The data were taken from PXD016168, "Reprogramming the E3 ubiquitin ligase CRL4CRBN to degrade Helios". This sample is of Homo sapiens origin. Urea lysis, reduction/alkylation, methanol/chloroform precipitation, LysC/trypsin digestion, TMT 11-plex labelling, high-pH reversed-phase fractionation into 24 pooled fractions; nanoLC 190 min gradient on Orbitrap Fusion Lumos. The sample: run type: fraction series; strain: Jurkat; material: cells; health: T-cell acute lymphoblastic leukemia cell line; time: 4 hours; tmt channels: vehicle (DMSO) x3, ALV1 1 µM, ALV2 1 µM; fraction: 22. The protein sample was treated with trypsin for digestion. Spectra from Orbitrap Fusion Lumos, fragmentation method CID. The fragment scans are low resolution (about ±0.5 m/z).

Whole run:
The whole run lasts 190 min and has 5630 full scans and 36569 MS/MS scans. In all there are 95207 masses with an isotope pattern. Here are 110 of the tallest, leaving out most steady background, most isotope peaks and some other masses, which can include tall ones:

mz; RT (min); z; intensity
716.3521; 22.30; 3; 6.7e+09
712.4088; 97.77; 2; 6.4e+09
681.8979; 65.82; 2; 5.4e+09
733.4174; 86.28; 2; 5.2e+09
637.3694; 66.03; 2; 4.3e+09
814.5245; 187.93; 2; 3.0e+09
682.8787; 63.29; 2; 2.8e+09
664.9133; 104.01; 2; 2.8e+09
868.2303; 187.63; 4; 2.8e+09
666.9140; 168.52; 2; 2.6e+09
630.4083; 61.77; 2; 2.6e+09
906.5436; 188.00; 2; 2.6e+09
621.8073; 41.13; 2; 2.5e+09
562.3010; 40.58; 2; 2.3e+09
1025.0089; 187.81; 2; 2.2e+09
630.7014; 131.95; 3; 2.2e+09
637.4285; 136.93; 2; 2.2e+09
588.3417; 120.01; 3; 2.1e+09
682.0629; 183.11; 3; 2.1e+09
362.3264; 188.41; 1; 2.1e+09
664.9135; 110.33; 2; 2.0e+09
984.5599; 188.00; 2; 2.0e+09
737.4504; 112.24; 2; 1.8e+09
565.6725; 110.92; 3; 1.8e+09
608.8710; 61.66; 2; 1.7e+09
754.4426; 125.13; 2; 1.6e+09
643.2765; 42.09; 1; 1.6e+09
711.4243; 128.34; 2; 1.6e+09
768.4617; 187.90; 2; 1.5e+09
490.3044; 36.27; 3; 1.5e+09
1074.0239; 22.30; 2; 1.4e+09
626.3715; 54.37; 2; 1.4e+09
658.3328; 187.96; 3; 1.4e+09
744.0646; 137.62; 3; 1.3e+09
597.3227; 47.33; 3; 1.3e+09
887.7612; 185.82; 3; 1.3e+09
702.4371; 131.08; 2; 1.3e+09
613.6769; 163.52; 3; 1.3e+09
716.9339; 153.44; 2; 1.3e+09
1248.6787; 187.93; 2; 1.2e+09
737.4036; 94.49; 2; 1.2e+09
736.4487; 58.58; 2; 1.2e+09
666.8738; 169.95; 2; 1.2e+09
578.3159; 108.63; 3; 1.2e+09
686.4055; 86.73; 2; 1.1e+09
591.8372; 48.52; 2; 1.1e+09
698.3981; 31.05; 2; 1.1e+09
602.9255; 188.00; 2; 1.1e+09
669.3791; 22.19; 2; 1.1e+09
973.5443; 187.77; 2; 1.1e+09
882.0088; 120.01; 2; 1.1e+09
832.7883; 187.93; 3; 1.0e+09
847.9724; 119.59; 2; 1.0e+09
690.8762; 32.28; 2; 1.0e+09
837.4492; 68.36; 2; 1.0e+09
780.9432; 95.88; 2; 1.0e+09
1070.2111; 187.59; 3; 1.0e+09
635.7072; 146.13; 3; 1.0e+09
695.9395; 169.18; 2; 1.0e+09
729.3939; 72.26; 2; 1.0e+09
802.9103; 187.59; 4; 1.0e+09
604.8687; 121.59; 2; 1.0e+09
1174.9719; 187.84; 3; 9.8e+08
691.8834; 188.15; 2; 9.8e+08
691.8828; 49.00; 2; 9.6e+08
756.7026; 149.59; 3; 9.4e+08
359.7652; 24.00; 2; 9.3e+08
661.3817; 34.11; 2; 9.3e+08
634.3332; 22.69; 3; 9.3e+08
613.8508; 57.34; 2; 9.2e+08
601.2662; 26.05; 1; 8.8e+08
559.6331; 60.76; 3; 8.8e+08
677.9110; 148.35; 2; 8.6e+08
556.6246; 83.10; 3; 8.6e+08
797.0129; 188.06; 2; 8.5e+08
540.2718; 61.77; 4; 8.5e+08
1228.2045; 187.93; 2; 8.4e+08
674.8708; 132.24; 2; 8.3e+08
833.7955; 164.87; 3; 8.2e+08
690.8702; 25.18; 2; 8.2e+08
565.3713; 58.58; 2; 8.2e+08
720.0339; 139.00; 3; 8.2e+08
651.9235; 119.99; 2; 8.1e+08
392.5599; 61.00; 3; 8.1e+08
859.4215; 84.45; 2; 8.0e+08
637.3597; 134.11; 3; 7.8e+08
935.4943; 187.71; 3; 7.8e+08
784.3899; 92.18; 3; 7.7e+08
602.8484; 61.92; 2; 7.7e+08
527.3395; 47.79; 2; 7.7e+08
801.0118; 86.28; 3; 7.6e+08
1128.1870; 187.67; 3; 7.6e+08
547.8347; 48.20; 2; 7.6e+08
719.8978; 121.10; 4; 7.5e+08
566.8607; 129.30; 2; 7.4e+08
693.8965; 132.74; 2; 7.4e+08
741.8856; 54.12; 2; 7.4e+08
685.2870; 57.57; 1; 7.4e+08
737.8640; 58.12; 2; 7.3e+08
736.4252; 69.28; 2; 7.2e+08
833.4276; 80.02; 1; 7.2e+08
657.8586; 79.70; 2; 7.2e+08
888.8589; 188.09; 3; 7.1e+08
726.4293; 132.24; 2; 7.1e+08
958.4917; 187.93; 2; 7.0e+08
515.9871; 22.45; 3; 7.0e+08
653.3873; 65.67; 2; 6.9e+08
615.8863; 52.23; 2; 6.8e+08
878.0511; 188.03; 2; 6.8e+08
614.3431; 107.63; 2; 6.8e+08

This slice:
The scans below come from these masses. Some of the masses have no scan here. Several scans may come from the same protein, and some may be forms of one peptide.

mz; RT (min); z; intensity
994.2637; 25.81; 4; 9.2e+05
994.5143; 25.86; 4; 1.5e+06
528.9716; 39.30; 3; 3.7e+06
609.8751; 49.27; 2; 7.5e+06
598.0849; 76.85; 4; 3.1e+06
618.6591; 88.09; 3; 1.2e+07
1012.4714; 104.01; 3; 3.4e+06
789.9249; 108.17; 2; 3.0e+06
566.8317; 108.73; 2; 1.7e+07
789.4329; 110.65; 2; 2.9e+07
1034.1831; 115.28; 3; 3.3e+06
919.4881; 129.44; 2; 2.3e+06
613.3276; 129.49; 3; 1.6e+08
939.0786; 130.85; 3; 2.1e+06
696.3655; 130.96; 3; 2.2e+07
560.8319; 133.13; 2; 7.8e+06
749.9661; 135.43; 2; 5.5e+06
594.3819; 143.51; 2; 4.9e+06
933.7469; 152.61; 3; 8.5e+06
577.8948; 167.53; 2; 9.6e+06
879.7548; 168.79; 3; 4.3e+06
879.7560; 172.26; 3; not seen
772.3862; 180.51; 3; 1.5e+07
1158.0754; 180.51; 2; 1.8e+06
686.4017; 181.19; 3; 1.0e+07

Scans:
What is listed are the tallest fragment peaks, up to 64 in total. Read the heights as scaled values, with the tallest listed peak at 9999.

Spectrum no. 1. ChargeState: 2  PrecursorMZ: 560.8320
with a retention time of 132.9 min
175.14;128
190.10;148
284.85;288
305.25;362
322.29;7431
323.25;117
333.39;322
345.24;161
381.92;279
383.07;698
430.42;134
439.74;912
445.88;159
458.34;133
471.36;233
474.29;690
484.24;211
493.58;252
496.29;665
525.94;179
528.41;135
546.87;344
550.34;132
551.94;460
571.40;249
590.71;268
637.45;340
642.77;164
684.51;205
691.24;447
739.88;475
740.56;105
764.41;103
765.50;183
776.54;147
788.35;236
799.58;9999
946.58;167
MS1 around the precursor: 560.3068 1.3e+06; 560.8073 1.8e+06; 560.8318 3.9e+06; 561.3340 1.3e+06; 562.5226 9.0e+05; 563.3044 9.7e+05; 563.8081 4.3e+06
Putative peptide: (+229.16)-DLIIDFR
Match probability: 99%
Protein: DNA replication ATP-dependent helicase/nuclease DNA2 (DNA2, P51530)
Annotation: 799.58 = b5, 322.29 = y2, 551.94 = parent-H2O^2, 305.25 = y2-NH3, 571.40 = b3, 684.51 = b4, 946.58 = b6, 458.34 = b2, 175.14 = y1

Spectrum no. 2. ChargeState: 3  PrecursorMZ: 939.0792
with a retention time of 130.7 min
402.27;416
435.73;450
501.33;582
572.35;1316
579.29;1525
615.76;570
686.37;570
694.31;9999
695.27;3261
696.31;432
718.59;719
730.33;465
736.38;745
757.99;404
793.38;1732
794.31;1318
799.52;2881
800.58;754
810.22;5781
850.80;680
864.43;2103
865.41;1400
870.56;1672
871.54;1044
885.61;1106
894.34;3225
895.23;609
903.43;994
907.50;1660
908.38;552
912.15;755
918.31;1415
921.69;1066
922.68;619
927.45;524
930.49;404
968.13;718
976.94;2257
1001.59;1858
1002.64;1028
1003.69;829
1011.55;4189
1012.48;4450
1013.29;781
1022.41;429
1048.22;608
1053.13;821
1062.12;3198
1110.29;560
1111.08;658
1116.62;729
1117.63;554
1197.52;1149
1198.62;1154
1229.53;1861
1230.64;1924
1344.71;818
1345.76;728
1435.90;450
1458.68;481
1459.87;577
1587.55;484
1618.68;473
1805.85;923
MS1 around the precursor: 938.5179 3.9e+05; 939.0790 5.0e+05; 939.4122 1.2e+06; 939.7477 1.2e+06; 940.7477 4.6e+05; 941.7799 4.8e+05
Putative peptide: (+229.16)-GDVAGGLAMDIDNC(+57.02)SVM(+15.99)AVDC(+57.02)EDR
Match probability: 99%
Protein: DCC-interacting protein 13-alpha (APPL1, Q9UKG1)
Annotation: 694.31 = y5, 810.22 = b14^2, 1011.55 = y8, 695.27 = y5 isotope, 894.34 = b16-H2O^2, 799.52 = b7, 864.43 = y7, 1001.59 = b9, 793.38 = y6, 870.56 = b8, 579.29 = y4, 865.41 = y7 isotope, 572.35 = b4, 1198.62 = y22-H2O^2, 1197.52 = y10, 871.54 = b8 isotope, 1002.64 = b9 isotope, 1344.71 = b12, 800.58 = b7 isotope, 736.38 = y12^2, 1116.62 = b10, 1345.76 = b12 isotope, 501.33 = b3, 686.37 = b6, 1110.29 = b20-H2O^2, 1117.63 = b10 isotope, 1458.68 = b13, 1618.68 = b14

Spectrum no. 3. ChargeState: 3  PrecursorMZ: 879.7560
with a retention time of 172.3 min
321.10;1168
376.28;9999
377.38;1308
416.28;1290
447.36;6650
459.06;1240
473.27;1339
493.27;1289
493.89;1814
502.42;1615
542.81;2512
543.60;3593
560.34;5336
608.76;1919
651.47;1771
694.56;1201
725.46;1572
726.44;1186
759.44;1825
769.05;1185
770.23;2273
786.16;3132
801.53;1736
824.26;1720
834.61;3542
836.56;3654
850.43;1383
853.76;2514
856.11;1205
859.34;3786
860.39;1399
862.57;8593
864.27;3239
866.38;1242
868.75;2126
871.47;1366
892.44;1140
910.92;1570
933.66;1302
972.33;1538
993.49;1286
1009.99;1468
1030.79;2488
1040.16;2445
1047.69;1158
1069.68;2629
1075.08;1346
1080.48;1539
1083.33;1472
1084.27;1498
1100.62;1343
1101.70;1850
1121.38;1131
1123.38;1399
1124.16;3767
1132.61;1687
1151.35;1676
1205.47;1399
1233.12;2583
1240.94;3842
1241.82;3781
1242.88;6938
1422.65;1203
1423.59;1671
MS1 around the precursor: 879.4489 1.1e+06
Putative peptide: (+229.16)-C(+57.02)LHIYSVLGDEETFENYYR
Match probability: 90%
Protein: Exocyst complex component 6 (EXOC6, Q8TAG9)
Annotation: 502.42 = b6^2, 725.46 = a4, 459.06 = b5^2, 1422.65 = y11, 694.56 = b10^2, 321.10 = y2-NH3 or b3^2, 1121.38 = y8

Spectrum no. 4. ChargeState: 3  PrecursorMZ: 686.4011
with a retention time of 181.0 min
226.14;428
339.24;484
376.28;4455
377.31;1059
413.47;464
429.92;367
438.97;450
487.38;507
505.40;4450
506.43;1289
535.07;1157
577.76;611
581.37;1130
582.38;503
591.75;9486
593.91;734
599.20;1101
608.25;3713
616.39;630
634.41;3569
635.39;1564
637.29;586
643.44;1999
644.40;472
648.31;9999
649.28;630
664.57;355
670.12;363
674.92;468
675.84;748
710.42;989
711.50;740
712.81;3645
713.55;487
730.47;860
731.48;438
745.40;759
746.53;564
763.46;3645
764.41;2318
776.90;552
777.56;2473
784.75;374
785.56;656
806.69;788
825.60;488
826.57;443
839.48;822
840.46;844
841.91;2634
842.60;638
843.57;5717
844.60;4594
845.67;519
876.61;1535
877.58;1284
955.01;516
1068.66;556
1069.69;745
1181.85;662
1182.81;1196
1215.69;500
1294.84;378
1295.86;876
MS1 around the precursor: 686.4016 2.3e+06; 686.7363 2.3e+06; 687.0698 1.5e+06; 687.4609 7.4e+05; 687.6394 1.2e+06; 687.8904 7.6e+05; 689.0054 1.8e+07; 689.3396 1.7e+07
Putative peptide: (+229.16)-TQLASLPQIIEEEK(+229.16)
Match probability: 99%
Protein: DNA replication ATP-dependent helicase/nuclease DNA2 (DNA2, P51530)
Annotation: 648.31 = b10^2, 591.75 = b9^2, 843.57 = b6, 376.28 = y1, 505.40 = y2, 608.25 = y8^2, 712.81 = b11^2, 763.46 = y4, 634.41 = y3, 841.91 = b13^2, 764.41 = y4 isotope, 643.44 = b4, 635.39 = y3 isotope, 876.61 = y5, 506.43 = y2 isotope, 535.07 = b8^2, 377.31 = y1 isotope, 730.47 = b5, 745.40 = y4-H2O, 1181.85 = b9, 616.39 = y3-H2O, 1068.66 = b8, 776.90 = b12^2, 487.38 = y2-H2O, 825.60 = b6-H2O, 713.55 = b5-NH3, 644.40 = b4 isotope, 438.97 = y5^2, 731.48 = b5 isotope, 1294.84 = b10, 664.57 = y9^2

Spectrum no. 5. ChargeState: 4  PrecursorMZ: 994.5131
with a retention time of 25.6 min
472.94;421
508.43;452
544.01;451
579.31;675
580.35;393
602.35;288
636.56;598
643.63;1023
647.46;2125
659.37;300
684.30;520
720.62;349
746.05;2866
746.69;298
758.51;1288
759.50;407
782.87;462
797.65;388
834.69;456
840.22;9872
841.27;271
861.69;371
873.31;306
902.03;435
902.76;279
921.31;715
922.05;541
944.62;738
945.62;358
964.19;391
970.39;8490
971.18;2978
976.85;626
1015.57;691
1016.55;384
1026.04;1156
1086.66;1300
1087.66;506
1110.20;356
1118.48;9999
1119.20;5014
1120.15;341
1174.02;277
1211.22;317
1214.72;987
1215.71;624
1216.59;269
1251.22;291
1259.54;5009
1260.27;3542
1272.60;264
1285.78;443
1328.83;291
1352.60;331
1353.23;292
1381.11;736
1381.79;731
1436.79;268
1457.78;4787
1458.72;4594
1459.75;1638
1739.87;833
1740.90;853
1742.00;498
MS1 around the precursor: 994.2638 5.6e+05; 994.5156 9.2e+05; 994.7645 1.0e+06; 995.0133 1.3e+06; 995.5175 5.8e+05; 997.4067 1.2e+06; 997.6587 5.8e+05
Putative peptide: (+229.16)-AATEGVGEAAQGGEPGQPAQPPPQ(+0.98)PHPPPPQQQHK(+229.16)
Match probability: 40%
Other contenders: (+229.16)-AATEGVGEAAQGGEPGQPAQPPPQPHPPPPQQQHK(+229.16) with an M+1 precursor (25%); (+229.16)-AATEGVGEAAQGGEPGQPAQ(+0.98)PPPQPHPPPPQQQHK(+229.16) (10%); (+229.16)-AATEGVGEAAQGGEPGQPAQPPPQPHPPPPQQ(+0.98)QHK(+229.16) (5%); none of these (20%)
Protein: Protein farnesyltransferase/geranylgeranyltransferase type-1 subunit alpha (FNTA, P49354), if the peptide is right
Annotation (best match): 1118.48 = y18^2, 840.22 = y21^3, 1259.54 = y21^2, 1457.78 = b14, 1458.72 = b14 isotope, 746.05 = y18^3, 1086.66 = b10, 758.51 = b6, 643.63 = y9^2, 1214.72 = b11, 1740.90 = b17 isotope, 1739.87 = b17, 944.62 = b8, 1015.57 = b9, 1215.71 = b11 isotope, 922.05 = y14^2, 1087.66 = b10 isotope, 1285.78 = y9, 759.50 = b6 isotope, 1016.55 = b9 isotope, 1211.22 = y20^2, 659.37 = b5, 1328.83 = b13, 602.35 = b4

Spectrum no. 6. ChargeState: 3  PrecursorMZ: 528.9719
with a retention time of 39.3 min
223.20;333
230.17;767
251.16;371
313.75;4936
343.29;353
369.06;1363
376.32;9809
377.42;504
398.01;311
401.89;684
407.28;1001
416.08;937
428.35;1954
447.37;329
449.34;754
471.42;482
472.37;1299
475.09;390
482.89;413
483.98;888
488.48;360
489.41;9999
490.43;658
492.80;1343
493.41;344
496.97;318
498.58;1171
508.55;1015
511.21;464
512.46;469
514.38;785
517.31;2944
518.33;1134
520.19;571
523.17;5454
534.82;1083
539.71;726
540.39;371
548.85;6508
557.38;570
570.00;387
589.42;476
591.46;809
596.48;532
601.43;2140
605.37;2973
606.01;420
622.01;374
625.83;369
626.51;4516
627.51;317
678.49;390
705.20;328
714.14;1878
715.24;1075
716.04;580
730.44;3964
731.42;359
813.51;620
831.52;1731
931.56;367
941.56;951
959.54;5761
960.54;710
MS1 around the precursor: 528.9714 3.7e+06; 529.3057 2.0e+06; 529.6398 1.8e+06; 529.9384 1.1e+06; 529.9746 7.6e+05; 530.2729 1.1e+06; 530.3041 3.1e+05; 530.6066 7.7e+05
Putative peptide: (+229.16)-IEEETQHLK(+229.16)
Match probability: 99%
Protein: DNA replication ATP-dependent helicase/nuclease DNA2 (DNA2, P51530)
Annotation: 489.41 = y2, 376.32 = y1, 548.85 = b7^2, 959.54 = b6, 523.17 = parent-H2O^3, 313.75 = y3^2, 626.51 = y3, 730.44 = b4, 605.37 = b8^2, 601.43 = b3, 428.35 = y5^2, 831.52 = b5, 492.80 = y6^2, 472.37 = b2, 407.28 = b5-H2O^2, 941.56 = b6-H2O, 416.08 = b5^2, 483.98 = y6-H2O^2, 960.54 = b6 isotope, 490.43 = y2 isotope, 813.51 = b5-H2O, 557.38 = y7^2, 377.42 = y1 isotope, 622.01 = y8^2, 731.42 = b4 isotope, 343.29 = b1, 627.51 = y3 isotope

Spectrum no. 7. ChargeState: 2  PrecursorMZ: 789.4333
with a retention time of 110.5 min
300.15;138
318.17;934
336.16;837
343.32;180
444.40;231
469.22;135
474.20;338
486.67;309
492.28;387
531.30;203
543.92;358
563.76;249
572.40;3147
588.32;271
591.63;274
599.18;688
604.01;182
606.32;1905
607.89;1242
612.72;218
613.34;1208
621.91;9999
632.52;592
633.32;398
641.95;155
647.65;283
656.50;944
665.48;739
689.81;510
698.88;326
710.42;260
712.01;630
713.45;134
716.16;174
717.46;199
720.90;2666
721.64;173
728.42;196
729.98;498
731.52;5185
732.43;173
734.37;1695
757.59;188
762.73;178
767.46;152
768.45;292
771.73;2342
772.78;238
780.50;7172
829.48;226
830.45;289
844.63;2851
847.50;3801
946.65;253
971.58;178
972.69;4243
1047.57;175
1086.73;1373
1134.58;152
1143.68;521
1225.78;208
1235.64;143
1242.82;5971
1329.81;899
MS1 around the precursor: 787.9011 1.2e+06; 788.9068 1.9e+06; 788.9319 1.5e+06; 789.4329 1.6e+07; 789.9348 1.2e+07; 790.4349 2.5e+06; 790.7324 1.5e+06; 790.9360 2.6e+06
Putative peptide: (+229.16)-LTSTVLQNGVSET
Match probability: 99%
Protein: RNA polymerase II-associated protein 1 (RPAP1, Q9BWH6)
Annotation: 780.50 = parent-H2O^2, 1242.82 = b10, 731.52 = b5, 972.69 = b7, 847.50 = y8, 844.63 = b6, 606.32 = y6, 734.37 = y7, 1086.73 = b8, 318.17 = y3-H2O, 1329.81 = b11, 336.16 = y3, 632.52 = b4, 1143.68 = b9, 492.28 = y5, 474.20 = y5-H2O, 830.45 = y8-NH3, 588.32 = y6-H2O, 946.65 = y9, 444.40 = b2, 829.48 = y8-H2O, 1225.78 = b10-NH3, 531.30 = b3, 343.32 = b1, 732.43 = b5 isotope

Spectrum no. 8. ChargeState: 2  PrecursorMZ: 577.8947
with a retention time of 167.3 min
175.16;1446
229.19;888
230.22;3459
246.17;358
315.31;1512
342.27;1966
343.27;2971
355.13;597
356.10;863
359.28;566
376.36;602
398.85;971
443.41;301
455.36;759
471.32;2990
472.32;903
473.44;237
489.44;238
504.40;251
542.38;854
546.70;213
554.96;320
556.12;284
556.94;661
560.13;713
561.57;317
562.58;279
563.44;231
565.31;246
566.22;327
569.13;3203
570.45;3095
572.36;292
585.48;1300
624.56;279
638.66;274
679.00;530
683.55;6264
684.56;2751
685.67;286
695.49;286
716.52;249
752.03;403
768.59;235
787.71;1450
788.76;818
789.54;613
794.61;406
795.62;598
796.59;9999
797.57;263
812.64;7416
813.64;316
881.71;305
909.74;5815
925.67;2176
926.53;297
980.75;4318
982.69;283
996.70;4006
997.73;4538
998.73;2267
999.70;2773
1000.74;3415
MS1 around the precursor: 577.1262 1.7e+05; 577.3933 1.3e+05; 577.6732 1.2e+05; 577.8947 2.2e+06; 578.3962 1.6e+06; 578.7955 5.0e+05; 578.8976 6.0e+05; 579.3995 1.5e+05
Putative peptide: (+229.16)-LQVLLLAR
Match probability: 99%
Protein: Peroxisomal membrane protein 11B (PEX11B, O96011)
Annotation: 796.59 = b5, 812.64 = y7, 683.55 = b4, 909.74 = b6, 980.75 = b7, 569.13 = parent-H2O^2, 570.45 = b3, 471.32 = b2, 343.27 = b1, 684.56 = y6, 342.27 = y3-NH3, 315.31 = a1, 175.16 = y1, 585.48 = y5, 229.19 = y2-NH3, 542.38 = a3, 455.36 = y4-NH3, 795.62 = y7-NH3, 359.28 = y3, 794.61 = y7-H2O, 246.17 = y2, 813.64 = y7 isotope, 881.71 = a6, 443.41 = a2, 685.67 = y6 isotope, 797.57 = b5 isotope, 768.59 = a5

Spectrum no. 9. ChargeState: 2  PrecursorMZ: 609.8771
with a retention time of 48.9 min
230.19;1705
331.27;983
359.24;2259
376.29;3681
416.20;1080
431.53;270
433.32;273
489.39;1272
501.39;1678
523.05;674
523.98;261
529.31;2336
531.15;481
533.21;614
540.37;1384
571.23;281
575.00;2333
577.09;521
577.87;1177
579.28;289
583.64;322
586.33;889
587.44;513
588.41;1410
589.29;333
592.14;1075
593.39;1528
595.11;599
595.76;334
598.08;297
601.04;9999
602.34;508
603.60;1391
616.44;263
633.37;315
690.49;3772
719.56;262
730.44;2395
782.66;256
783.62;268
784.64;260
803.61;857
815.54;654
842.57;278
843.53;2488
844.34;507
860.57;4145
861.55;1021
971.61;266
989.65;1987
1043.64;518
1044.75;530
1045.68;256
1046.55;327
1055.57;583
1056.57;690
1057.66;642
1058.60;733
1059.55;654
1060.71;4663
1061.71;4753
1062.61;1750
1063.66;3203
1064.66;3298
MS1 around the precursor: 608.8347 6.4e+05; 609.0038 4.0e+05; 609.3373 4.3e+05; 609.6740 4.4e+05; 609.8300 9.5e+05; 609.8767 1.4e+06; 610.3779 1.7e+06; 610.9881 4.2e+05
Putative peptide: (+229.16)-EGLSNIK(+229.16)
Match probability: 99%
Protein: EEF1A lysine methyltransferase 2 (EEF1AKMT2, Q5JPI9)
Annotation: 601.04 = parent-H2O^2, 860.57 = y6, 690.49 = y4, 376.29 = y1, 843.53 = b6, 730.44 = b5, 529.31 = b3, 359.24 = b1, 501.39 = a3, 588.41 = a4, 603.60 = y3, 489.39 = y2, 416.20 = b2, 861.55 = y6 isotope, 331.27 = a1, 586.33 = y3-NH3, 803.61 = y5, 815.54 = a6, 844.34 = b6 isotope, 842.57 = y6-H2O, 616.44 = b4

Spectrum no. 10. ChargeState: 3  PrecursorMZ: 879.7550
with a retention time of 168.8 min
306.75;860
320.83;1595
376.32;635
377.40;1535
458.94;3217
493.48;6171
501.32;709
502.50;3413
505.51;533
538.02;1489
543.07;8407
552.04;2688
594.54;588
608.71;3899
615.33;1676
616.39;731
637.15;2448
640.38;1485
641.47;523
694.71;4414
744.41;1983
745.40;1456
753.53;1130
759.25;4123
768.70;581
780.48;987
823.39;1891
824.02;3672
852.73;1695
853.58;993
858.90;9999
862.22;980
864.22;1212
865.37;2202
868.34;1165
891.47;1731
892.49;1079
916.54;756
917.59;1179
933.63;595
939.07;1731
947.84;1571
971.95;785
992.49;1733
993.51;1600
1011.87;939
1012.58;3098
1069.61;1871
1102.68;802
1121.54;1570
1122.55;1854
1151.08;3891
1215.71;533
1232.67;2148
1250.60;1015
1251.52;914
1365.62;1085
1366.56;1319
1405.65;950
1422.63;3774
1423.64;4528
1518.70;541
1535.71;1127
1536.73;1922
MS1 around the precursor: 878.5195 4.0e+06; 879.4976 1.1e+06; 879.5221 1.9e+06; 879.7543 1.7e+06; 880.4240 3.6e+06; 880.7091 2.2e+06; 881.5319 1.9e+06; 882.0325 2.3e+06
Same precursor as scan 3, but 3 min earlier. The peaks in common include that scan's b5^2, b6^2, b10^2, y8 and y11.
Putative peptide: (+229.16)-C(+57.02)LHIYSVLGDEETFENYYR
Match probability: 99%
Protein: Exocyst complex component 6 (EXOC6, Q8TAG9)
Annotation: 694.71 = b10^2, 759.25 = b11^2, 608.71 = b8^2, 1422.63 = y11, 502.50 = b6^2, 458.94 = b5^2, 552.04 = b7^2, 637.15 = b9^2, 744.41 = y5, 823.39 = b12^2, 992.49 = y7, 891.47 = y6, 615.33 = y4, 320.83 = b3^2, 947.84 = b14^2, 1121.54 = y8, 377.40 = b4^2, 640.38 = b3, 753.53 = b4, 1535.71 = y12, 1365.62 = y10, 892.49 = y6 isotope, 1250.60 = y9, 1405.65 = y11-NH3, 1011.87 = b15^2, 1251.52 = y9 isotope, 1102.68 = b7, 916.54 = b5, 616.39 = y4 isotope, 501.32 = y3, 768.70 = y12^2, 1518.70 = y12-NH3, 1215.71 = b8, 641.47 = b3 isotope

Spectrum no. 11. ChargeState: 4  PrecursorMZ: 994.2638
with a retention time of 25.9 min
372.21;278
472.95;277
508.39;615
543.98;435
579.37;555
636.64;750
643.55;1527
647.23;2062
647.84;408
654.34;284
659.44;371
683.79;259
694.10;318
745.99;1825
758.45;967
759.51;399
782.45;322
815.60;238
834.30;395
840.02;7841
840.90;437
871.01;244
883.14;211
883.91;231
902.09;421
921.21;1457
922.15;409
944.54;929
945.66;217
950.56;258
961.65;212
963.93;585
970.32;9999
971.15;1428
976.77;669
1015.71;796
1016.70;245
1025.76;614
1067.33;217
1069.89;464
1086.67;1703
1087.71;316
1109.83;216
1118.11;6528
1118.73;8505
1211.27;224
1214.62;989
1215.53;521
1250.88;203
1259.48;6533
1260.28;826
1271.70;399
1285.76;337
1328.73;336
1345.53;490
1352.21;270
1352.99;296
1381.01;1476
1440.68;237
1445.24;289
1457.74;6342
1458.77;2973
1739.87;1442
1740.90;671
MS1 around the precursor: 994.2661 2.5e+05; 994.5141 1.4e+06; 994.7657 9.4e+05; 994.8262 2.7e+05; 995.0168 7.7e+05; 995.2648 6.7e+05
Putative peptide: (+229.16)-AATEGVGEAAQGGEPGQPAQPPPQPHPPPPQQQHK(+229.16)
Match probability: 99%
Protein: Protein farnesyltransferase/geranylgeranyltransferase type-1 subunit alpha (FNTA, P49354)
Annotation: 970.32 = y15^2, 840.02 = y21^3, 1259.48 = y21^2, 1118.11 = y18^2, 1457.74 = b14, 1458.77 = b14 isotope, 745.99 = y18^3, 1086.67 = b10, 643.55 = y9^2, 1381.01 = y24^2, 921.21 = y24^3, 1739.87 = b17, 1214.62 = b11, 758.45 = b6, 944.54 = b8, 1740.90 = b17 isotope, 1215.53 = b11 isotope, 1069.89 = y17^2, 1271.70 = b12, 759.51 = b6 isotope, 659.44 = b5, 1285.76 = y9, 1328.73 = b13, 1087.71 = b10 isotope, 372.21 = b2, 1352.21 = y23^2, 815.60 = b7, 1440.68 = b14-NH3

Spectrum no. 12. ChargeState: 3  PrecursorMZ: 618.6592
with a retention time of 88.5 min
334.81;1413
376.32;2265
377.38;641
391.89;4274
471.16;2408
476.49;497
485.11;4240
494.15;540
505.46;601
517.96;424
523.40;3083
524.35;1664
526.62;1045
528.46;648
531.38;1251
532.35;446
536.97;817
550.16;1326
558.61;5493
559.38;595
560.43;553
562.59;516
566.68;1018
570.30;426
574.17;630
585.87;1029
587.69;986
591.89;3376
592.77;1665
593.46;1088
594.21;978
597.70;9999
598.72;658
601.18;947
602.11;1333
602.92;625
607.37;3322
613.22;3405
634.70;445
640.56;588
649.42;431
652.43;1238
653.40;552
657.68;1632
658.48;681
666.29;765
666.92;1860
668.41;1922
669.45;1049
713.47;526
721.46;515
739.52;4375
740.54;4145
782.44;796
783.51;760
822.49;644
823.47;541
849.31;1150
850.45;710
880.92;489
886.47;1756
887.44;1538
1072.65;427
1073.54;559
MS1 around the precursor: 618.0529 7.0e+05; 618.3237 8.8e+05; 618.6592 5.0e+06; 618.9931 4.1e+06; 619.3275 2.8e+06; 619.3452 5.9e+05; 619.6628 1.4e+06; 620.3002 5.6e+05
Putative peptide: (+229.16)-STLHNWM(+15.99)SEFK(+229.16)
Match probability: 99%
Protein: SWI/SNF-related matrix-associated actin-dependent regulator of chromatin subfamily A member 5 (SMARCA5, O60264)
Annotation: 558.61 = b7^2, 739.52 = y4, 391.89 = b5^2, 485.11 = b6^2, 523.40 = y2, 376.32 = y1, 668.41 = b4, 886.47 = y5, 334.81 = b4^2, 602.11 = b8^2, 531.38 = b3, 652.43 = y3, 669.45 = b4 isotope, 594.21 = y7^2, 536.97 = y6^2, 782.44 = b5, 666.29 = b9^2, 377.38 = y1 isotope, 505.46 = y2-H2O, 721.46 = y4-H2O, 532.35 = b3 isotope, 1072.65 = y6

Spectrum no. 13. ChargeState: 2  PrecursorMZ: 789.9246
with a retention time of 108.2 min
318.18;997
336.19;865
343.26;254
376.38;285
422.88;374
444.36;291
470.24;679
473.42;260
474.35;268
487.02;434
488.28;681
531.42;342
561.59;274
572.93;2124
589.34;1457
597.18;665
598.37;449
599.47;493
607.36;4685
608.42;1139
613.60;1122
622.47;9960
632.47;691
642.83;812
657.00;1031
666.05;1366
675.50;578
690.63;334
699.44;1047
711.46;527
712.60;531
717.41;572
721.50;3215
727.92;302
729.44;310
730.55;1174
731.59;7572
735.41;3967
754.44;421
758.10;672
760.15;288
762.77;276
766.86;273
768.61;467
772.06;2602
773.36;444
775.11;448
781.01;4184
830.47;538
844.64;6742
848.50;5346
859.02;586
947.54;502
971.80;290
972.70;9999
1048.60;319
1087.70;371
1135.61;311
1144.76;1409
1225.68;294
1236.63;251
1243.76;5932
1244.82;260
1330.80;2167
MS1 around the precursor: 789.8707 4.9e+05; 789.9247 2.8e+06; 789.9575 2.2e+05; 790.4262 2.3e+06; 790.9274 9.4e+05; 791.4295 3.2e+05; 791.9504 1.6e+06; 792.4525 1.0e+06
Compared with scan 7, this peptide measures about 0.98 Da heavier. Recurring here: scan 7's b1, b2, b3, b4, b5, b6, b7 and y3.
Putative peptide: (+229.16)-LTSTVLQN(+0.98)GVSET
Match probability: 98%
Protein: RNA polymerase II-associated protein 1 (RPAP1, Q9BWH6)
Annotation: 972.70 = b7, 731.59 = b5, 844.64 = b6, 1243.76 = b10, 848.50 = y8, 607.36 = y6, 781.01 = parent-H2O^2, 735.41 = y7, 1330.80 = b11, 589.34 = y6-H2O, 1144.76 = b9, 608.42 = y6 isotope, 318.18 = y3-H2O, 336.19 = y3, 632.47 = b4, 717.41 = y7-H2O, 830.47 = y8-H2O, 947.54 = y9, 1087.70 = b8, 531.42 = b3, 1048.60 = y10, 1135.61 = y11, 444.36 = b2, 474.35 = y5-H2O, 1244.82 = b10 isotope, 343.26 = b1, 1236.63 = y12

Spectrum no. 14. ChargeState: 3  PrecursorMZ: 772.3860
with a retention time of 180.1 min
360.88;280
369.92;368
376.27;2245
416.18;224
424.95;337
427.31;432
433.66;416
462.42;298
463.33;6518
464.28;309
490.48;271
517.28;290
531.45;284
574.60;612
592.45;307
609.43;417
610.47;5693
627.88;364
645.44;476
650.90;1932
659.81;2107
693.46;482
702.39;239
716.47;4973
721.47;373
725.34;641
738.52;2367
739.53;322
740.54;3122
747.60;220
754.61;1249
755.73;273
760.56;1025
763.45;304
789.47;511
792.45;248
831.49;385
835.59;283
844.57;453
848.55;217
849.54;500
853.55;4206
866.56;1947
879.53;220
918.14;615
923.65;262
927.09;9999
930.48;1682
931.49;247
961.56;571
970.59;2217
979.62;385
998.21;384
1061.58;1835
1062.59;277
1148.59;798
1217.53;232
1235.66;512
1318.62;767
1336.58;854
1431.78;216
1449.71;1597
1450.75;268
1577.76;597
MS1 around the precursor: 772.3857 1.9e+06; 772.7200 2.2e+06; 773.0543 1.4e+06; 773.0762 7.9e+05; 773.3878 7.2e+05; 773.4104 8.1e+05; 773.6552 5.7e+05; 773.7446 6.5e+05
Putative peptide: FPLGGDDEVMSSTLQQFSK(+229.16)
Match probability: 99%
Protein: DCC-interacting protein 13-alpha (APPL1, Q9UKG1)
Annotation: 927.09 = b17^2, 463.33 = y2, 610.47 = y3, 716.47 = b14-H2O^2, 853.55 = b16^2, 738.52 = y4, 376.27 = y1, 970.59 = b18^2 or y16-H2O^2, 659.81 = b13-H2O^2, 866.56 = y5, 1061.58 = b10, 930.48 = b9, 1449.71 = b14, 1336.58 = b13, 1148.59 = b11, 1318.62 = b13-H2O, 725.34 = b14^2, 1577.76 = b15, 1235.66 = b12, 789.47 = b15^2, 849.54 = y5-NH3, 693.46 = y10^2, 844.57 = b16-H2O^2, 609.43 = b12-H2O^2, 831.49 = b8, 721.47 = y4-NH3, 369.92 = y4^2, 627.88 = y9^2, 739.53 = y4 isotope, 464.28 = y2 isotope, 592.45 = y3-H2O, 531.45 = b10^2, 490.48 = y6^2, 1450.75 = b14 isotope, 931.49 = b9 isotope, 702.39 = b7, 1217.53 = b12-H2O, 848.55 = y5-H2O, 1431.78 = b14-H2O

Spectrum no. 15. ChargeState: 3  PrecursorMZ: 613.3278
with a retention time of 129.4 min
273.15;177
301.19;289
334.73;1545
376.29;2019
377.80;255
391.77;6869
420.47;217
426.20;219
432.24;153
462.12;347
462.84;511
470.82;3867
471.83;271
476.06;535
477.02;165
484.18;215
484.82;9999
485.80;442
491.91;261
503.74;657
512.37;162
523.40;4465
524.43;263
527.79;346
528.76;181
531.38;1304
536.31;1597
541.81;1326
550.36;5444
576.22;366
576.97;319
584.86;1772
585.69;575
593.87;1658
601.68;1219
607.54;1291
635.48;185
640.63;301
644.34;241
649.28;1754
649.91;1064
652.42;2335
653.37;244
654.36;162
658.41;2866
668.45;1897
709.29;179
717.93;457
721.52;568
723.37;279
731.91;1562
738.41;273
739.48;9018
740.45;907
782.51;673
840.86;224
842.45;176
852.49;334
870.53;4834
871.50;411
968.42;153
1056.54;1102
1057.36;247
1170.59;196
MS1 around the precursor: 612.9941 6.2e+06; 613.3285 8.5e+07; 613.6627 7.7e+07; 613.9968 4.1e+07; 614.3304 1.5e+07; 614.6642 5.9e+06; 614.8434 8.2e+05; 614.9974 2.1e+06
Relative to scan 12, this peptide measures about 15.99 Da lighter. The peaks in common include that scan's b4^2, b5, b5^2, b6^2, y1, y2, y3 and y4. Shifted by that mass, divided by the ion's charge: that scan's b7^2 to 550.36, b8^2 to 593.87, b9^2 to 658.41, y5 to 870.53, y6 to 1056.54.
Putative peptide: (+229.16)-STLHNWMSEFK(+229.16)
Match probability: 99%
Protein: SWI/SNF-related matrix-associated actin-dependent regulator of chromatin subfamily A member 5 (SMARCA5, O60264)
Annotation: 484.82 = b6^2, 739.48 = y4, 391.77 = b5^2, 550.36 = b7^2, 870.53 = y5, 523.40 = y2, 658.41 = b9^2, 652.42 = y3, 376.29 = y1, 668.45 = b4, 584.86 = b8-H2O^2, 649.28 = b9-H2O^2, 593.87 = b8^2, 731.91 = b10^2, 334.73 = b4^2, 531.38 = b3, 607.54 = parent-H2O^3, 1056.54 = y6, 740.45 = y4 isotope, 782.51 = b5, 721.52 = y4-H2O, 871.50 = y5 isotope, 852.49 = y5-H2O, 524.43 = y2 isotope, 1057.36 = y6 isotope, 653.37 = y3 isotope, 1170.59 = y7

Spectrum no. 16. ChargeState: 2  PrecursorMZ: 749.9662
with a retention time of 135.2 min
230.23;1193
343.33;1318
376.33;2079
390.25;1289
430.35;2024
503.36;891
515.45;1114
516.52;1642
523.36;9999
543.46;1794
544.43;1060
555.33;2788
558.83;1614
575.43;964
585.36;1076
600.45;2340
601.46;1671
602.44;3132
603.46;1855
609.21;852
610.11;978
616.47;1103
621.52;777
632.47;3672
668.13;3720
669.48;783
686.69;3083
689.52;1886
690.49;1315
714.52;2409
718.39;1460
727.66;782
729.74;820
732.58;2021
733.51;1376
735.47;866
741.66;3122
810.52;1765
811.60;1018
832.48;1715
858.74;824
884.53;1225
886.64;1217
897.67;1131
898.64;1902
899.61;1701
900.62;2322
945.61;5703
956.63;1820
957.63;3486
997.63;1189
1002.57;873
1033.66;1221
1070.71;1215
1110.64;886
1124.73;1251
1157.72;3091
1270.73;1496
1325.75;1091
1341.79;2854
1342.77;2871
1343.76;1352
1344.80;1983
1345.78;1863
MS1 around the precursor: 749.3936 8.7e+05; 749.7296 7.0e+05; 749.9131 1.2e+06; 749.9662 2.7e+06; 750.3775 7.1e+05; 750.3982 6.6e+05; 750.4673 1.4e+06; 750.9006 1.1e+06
Putative peptide: (+229.16)-LSLGPLSPEK(+229.16)
Match probability: 99%
Protein: Proline/serine-rich coiled-coil protein 1 (PSRC1, Q6PGN9)
Annotation: 602.44 = y3, 600.45 = b4, 376.33 = y1, 430.35 = b2, 689.52 = y4, 956.63 = y7, 543.46 = b3, 810.52 = b6, 899.61 = y6, 343.33 = b1, 897.67 = b7, 515.45 = a3, 585.36 = y3-NH3, 811.60 = b6 isotope, 669.48 = a5

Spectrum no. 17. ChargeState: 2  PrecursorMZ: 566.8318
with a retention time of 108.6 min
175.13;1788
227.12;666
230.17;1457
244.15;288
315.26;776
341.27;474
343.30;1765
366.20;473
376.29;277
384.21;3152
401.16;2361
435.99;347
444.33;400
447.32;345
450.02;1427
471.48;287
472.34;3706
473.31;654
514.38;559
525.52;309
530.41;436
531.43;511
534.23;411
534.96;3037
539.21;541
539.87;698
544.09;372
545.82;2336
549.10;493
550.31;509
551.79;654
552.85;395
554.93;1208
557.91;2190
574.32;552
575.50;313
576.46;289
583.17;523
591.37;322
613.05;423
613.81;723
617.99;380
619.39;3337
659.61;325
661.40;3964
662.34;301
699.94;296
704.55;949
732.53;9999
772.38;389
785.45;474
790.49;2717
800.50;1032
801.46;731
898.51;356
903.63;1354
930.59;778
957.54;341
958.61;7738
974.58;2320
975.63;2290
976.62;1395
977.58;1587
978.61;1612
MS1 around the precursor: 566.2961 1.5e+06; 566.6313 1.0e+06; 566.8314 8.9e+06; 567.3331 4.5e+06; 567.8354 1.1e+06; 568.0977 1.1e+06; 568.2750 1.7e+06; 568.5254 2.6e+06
Putative peptide: (+229.16)-LEFLPER
Match probability: 99%
Protein: RNA polymerase II-associated protein 1 (RPAP1, Q9BWH6)
Annotation: 732.53 = b4, 958.61 = b6, 661.40 = y5, 472.34 = b2, 619.39 = b3, 384.21 = y3-NH3, 790.49 = y6, 401.16 = y3, 557.91 = parent-H2O^2, 175.13 = y1, 343.30 = b1, 930.59 = a6, 315.26 = a1, 473.31 = b2 isotope, 514.38 = y4, 444.33 = a2, 772.38 = y6-H2O, 591.37 = a3, 662.34 = y5 isotope

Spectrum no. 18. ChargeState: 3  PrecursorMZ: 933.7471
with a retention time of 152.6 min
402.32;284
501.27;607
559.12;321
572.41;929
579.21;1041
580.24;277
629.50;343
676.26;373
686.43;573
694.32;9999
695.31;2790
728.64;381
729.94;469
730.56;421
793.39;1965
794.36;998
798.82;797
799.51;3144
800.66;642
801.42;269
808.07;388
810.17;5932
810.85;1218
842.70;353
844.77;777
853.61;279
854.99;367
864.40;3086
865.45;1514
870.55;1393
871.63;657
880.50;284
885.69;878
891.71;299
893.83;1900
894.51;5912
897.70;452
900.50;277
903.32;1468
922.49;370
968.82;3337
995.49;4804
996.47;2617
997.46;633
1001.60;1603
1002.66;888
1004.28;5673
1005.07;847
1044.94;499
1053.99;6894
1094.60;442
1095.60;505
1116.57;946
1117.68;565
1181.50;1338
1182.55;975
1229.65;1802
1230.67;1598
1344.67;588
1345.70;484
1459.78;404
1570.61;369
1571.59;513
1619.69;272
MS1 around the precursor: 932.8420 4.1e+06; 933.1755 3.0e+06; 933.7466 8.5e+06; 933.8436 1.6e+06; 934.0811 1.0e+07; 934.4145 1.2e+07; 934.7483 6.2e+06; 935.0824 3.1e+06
Relative to scan 2, this peptide measures about 16.00 Da lighter. The peaks in common include that scan's b9, b10, b12, b14^2, y4, y5, y6 and y7. Shifted by that mass, divided by the ion's charge: that scan's y8 to 995.49, y10 to 1181.50, y12^2 to 728.64.
Putative peptide: (+229.16)-GDVAGGLAMDIDNC(+57.02)SVMAVDC(+57.02)EDR
Match probability: 99%
Protein: DCC-interacting protein 13-alpha (APPL1, Q9UKG1)
Annotation: 694.32 = y5, 1053.99 = b19^2, 810.17 = b14^2, 1004.28 = b18^2, 995.49 = y8, 968.82 = b17^2, 799.51 = b7, 864.40 = y7, 695.31 = y5 isotope, 996.47 = y8 isotope, 793.39 = y6, 893.83 = b16-H2O^2, 1229.65 = b11, 1001.60 = b9, 1230.67 = b11 isotope, 865.45 = y7 isotope, 903.32 = b16^2, 870.55 = b8, 1181.50 = y10, 579.21 = y4, 794.36 = y6 isotope, 1182.55 = y10 isotope, 1116.57 = b10, 572.41 = b4, 1002.66 = b9 isotope, 871.63 = b8 isotope, 800.66 = b7 isotope, 501.27 = b3, 1344.67 = b12, 686.43 = b6, 1117.68 = b10 isotope, 1345.70 = b12 isotope, 729.94 = b13^2, 1094.60 = y9, 728.64 = y12^2, 676.26 = y5-H2O, 1570.61 = y13, 629.50 = b5, 402.32 = b2, 580.24 = y4 isotope

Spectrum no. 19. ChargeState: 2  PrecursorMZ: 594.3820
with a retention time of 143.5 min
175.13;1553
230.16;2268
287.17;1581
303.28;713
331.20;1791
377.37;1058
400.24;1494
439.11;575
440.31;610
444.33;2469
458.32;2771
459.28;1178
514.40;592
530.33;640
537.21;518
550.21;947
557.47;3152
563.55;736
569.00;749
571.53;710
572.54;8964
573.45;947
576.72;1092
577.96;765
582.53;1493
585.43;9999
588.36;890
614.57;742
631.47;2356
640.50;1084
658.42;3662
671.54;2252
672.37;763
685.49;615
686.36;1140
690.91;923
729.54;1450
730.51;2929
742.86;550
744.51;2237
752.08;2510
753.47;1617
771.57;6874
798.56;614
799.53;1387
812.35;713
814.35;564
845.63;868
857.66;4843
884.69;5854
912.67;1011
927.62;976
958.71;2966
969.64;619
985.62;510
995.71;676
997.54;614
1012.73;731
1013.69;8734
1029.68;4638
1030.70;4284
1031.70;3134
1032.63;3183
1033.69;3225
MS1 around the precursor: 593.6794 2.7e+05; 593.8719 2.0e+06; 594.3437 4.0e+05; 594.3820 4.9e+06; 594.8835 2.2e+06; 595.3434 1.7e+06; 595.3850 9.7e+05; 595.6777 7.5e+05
Putative peptide: (+229.16)-TLITLIER
Match probability: 99%
Protein: SWI/SNF-related matrix-associated actin-dependent regulator of chromatin subfamily A member 5 (SMARCA5, O60264)
Annotation: 585.43 = parent-H2O^2, 1013.69 = b7, 771.57 = b5, 884.69 = b6, 857.66 = y7, 658.42 = b4, 557.47 = b3, 444.33 = b2, 631.47 = y5, 744.51 = y6, 331.20 = b1, 753.47 = b5-H2O, 287.17 = y2-NH3, 175.13 = y1, 400.24 = y3-NH3, 640.50 = b4-H2O, 303.28 = a1, 995.71 = b7-H2O, 530.33 = y4, 985.62 = a7

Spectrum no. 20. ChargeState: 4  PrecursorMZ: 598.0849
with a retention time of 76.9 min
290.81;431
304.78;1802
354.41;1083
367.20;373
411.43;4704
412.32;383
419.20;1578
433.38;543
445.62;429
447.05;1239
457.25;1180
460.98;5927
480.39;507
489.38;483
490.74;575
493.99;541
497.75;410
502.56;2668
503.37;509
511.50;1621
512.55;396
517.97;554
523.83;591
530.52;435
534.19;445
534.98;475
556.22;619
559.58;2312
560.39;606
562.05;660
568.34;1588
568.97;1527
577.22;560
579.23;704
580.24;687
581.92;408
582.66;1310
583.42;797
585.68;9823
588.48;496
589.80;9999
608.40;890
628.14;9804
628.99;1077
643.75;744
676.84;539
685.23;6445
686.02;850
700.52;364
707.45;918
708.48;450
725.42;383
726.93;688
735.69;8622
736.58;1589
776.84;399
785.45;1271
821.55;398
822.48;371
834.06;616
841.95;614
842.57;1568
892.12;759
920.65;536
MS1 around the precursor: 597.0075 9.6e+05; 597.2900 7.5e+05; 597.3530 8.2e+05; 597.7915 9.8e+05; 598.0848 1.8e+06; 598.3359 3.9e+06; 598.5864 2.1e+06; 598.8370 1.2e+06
Putative peptide: (+229.16)-HLQVNVTNPVQC(+57.02)SLHGK(+229.16)
Match probability: 99%
Protein: Unconventional myosin-Id (MYO1D, O94832)
Annotation: 628.14 = y9^2, 735.69 = y11^2, 685.23 = y10^2, 460.98 = b6^2, 411.43 = b5^2, 559.58 = b8-H2O^2, 304.78 = b3^2, 511.50 = b7^2, 568.34 = b8^2, 419.20 = y9^3, 457.25 = y10^3, 354.41 = b4^2, 707.45 = b4, 608.40 = b3, 841.95 = y13^2, 433.38 = y2, 920.65 = b6, 480.39 = b2, 708.48 = b4 isotope, 821.55 = b5, 367.20 = b1

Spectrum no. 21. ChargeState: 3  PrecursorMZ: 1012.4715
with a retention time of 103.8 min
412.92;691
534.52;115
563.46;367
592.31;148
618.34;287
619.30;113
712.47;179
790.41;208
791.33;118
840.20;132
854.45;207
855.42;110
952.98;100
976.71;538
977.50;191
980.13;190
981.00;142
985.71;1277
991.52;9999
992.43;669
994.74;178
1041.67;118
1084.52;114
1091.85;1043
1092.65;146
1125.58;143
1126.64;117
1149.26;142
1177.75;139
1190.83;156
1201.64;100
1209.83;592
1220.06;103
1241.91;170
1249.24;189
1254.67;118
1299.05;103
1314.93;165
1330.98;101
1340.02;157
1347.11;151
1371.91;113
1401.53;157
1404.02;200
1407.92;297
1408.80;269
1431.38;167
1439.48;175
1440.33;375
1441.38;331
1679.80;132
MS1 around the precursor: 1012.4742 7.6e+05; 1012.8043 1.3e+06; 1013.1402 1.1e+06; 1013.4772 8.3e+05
Putative peptide: (+229.16)-NFTM(+15.99)DTESSVYNFEGEDYREK(+229.16)
Match probability: 99%
Protein: SWI/SNF-related matrix-associated actin-dependent regulator of chromatin subfamily A member 5 (SMARCA5, O60264)
Annotation: 1091.85 = y16^2, 412.92 = y4^2, 976.71 = y14^2, 563.46 = y7^2, 854.45 = b5, 855.42 = b5 isotope

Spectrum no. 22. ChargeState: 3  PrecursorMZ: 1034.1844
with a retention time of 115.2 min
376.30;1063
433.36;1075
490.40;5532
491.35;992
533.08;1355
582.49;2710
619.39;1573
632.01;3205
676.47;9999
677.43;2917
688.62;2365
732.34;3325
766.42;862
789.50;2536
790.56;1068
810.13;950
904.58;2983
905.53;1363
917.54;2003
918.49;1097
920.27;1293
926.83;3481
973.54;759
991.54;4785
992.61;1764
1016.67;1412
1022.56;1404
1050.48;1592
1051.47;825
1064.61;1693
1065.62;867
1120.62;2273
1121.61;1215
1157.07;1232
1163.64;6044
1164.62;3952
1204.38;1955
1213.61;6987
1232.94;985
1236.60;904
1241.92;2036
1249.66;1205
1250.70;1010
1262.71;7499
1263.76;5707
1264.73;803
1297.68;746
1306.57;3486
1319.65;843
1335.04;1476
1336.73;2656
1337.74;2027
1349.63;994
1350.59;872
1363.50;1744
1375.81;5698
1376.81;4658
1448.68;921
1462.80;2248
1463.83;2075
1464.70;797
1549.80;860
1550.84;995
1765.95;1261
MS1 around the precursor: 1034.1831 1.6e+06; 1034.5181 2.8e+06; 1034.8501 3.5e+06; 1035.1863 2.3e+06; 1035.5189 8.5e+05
Putative peptide: (+229.16)-QASSEGQFVVLSSSQSEESDLGEGGK(+229.16)
Match probability: 99%
Protein: DCC-interacting protein 13-alpha (APPL1, Q9UKG1)
Annotation: 676.47 = y5, 1262.71 = b10, 1163.64 = b9, 1263.76 = b10 isotope, 1375.81 = b11, 490.40 = y3, 991.54 = y8, 1376.81 = b11 isotope, 1164.62 = b9 isotope, 1306.57 = b23^2, 926.83 = b16^2, 732.34 = b5, 632.01 = b10^2, 904.58 = y7, 677.43 = y5 isotope, 582.49 = b9^2, 1336.73 = y11, 789.50 = y6, 688.62 = b11^2, 1120.62 = y9, 1462.80 = b12, 1463.83 = b12 isotope, 1241.92 = b22^2, 1337.74 = y11 isotope, 917.54 = b7, 992.61 = y8 isotope, 1363.50 = b25^2 or y25-H2O^2, 1064.61 = b8, 619.39 = y4, 1335.04 = b24^2, 905.53 = y7 isotope, 920.27 = y16^2, 1121.61 = y9 isotope, 1249.66 = y10, 918.49 = b7 isotope, 433.36 = y2, 790.56 = y6 isotope, 376.30 = y1, 1250.70 = y10 isotope, 1550.84 = b13 isotope, 491.35 = y3 isotope, 810.13 = b14-H2O^2, 1065.62 = b8 isotope, 766.42 = b13-H2O^2, 1549.80 = b13, 1319.65 = y11-NH3, 973.54 = y8-H2O

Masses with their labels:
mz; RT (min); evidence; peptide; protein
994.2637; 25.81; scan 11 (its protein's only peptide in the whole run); (+229.16)-AATEGVGEAAQGGEPGQPAQPPPQPHPPPPQQQHK(+229.16); FNTA (rests on one peptide)
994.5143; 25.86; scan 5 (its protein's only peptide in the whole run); (+229.16)-AATEGVGEAAQGGEPGQPAQPPPQ(+0.98)PHPPPPQQQHK(+229.16) (only a guess); FNTA, if the peptide is right (rests on one peptide)
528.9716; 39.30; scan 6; (+229.16)-IEEETQHLK(+229.16); DNA2
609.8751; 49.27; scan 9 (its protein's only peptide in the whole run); (+229.16)-EGLSNIK(+229.16); EEF1AKMT2 (rests on one peptide)
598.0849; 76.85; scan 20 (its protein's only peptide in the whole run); (+229.16)-HLQVNVTNPVQC(+57.02)SLHGK(+229.16); MYO1D (rests on one peptide)
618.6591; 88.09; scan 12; (+229.16)-STLHNWM(+15.99)SEFK(+229.16); SMARCA5
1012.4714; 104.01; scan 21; (+229.16)-NFTM(+15.99)DTESSVYNFEGEDYREK(+229.16); SMARCA5
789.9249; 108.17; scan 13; (+229.16)-LTSTVLQN(+0.98)GVSET; RPAP1
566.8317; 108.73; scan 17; (+229.16)-LEFLPER; RPAP1
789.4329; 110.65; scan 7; (+229.16)-LTSTVLQNGVSET; RPAP1
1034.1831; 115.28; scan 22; (+229.16)-QASSEGQFVVLSSSQSEESDLGEGGK(+229.16); APPL1
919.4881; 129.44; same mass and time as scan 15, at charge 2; (+229.16)-STLHNWMSEFK(+229.16); SMARCA5
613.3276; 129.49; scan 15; (+229.16)-STLHNWMSEFK(+229.16); SMARCA5
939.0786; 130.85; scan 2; (+229.16)-GDVAGGLAMDIDNC(+57.02)SVM(+15.99)AVDC(+57.02)EDR; APPL1
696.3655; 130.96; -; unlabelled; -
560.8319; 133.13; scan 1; (+229.16)-DLIIDFR; DNA2
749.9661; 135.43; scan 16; (+229.16)-LSLGPLSPEK(+229.16); PSRC1
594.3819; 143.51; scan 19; (+229.16)-TLITLIER; SMARCA5
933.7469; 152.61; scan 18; (+229.16)-GDVAGGLAMDIDNC(+57.02)SVMAVDC(+57.02)EDR; APPL1
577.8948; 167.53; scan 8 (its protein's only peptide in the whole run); (+229.16)-LQVLLLAR; PEX11B (rests on one peptide)
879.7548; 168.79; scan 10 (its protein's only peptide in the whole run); (+229.16)-C(+57.02)LHIYSVLGDEETFENYYR; EXOC6 (rests on one peptide)
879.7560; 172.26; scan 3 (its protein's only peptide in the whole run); (+229.16)-C(+57.02)LHIYSVLGDEETFENYYR; EXOC6 (rests on one peptide)
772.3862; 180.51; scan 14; FPLGGDDEVMSSTLQQFSK(+229.16); APPL1
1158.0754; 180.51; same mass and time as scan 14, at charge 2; FPLGGDDEVMSSTLQQFSK(+229.16); APPL1
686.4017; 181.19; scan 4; (+229.16)-TQLASLPQIIEEEK(+229.16); DNA2

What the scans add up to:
- Scans 1, 4 and 6: 3 peptides of DNA replication ATP-dependent helicase/nuclease DNA2 (DNA2, P51530). These scans cover residues 378-391, 426-434 and 593-599 of its 1060 residues.
- Scans 2, 14, 18 and 22: 3 peptides of DCC-interacting protein 13-alpha (APPL1, Q9UKG1). These scans cover residues 73-91, 315-338 and 678-703 of its 709 residues.
- Scans 7, 13 and 17: 2 peptides of RNA polymerase II-associated protein 1 (RPAP1, Q9BWH6). These scans cover residues 1009-1015 and 1381-1393 of its 1393 residues.
- Scans 12, 15, 19 and 21: 3 peptides of SWI/SNF-related matrix-associated actin-dependent regulator of chromatin subfamily A member 5 (SMARCA5, O60264). These scans cover residues 239-249, 702-722 and 1003-1010 of its 1052 residues.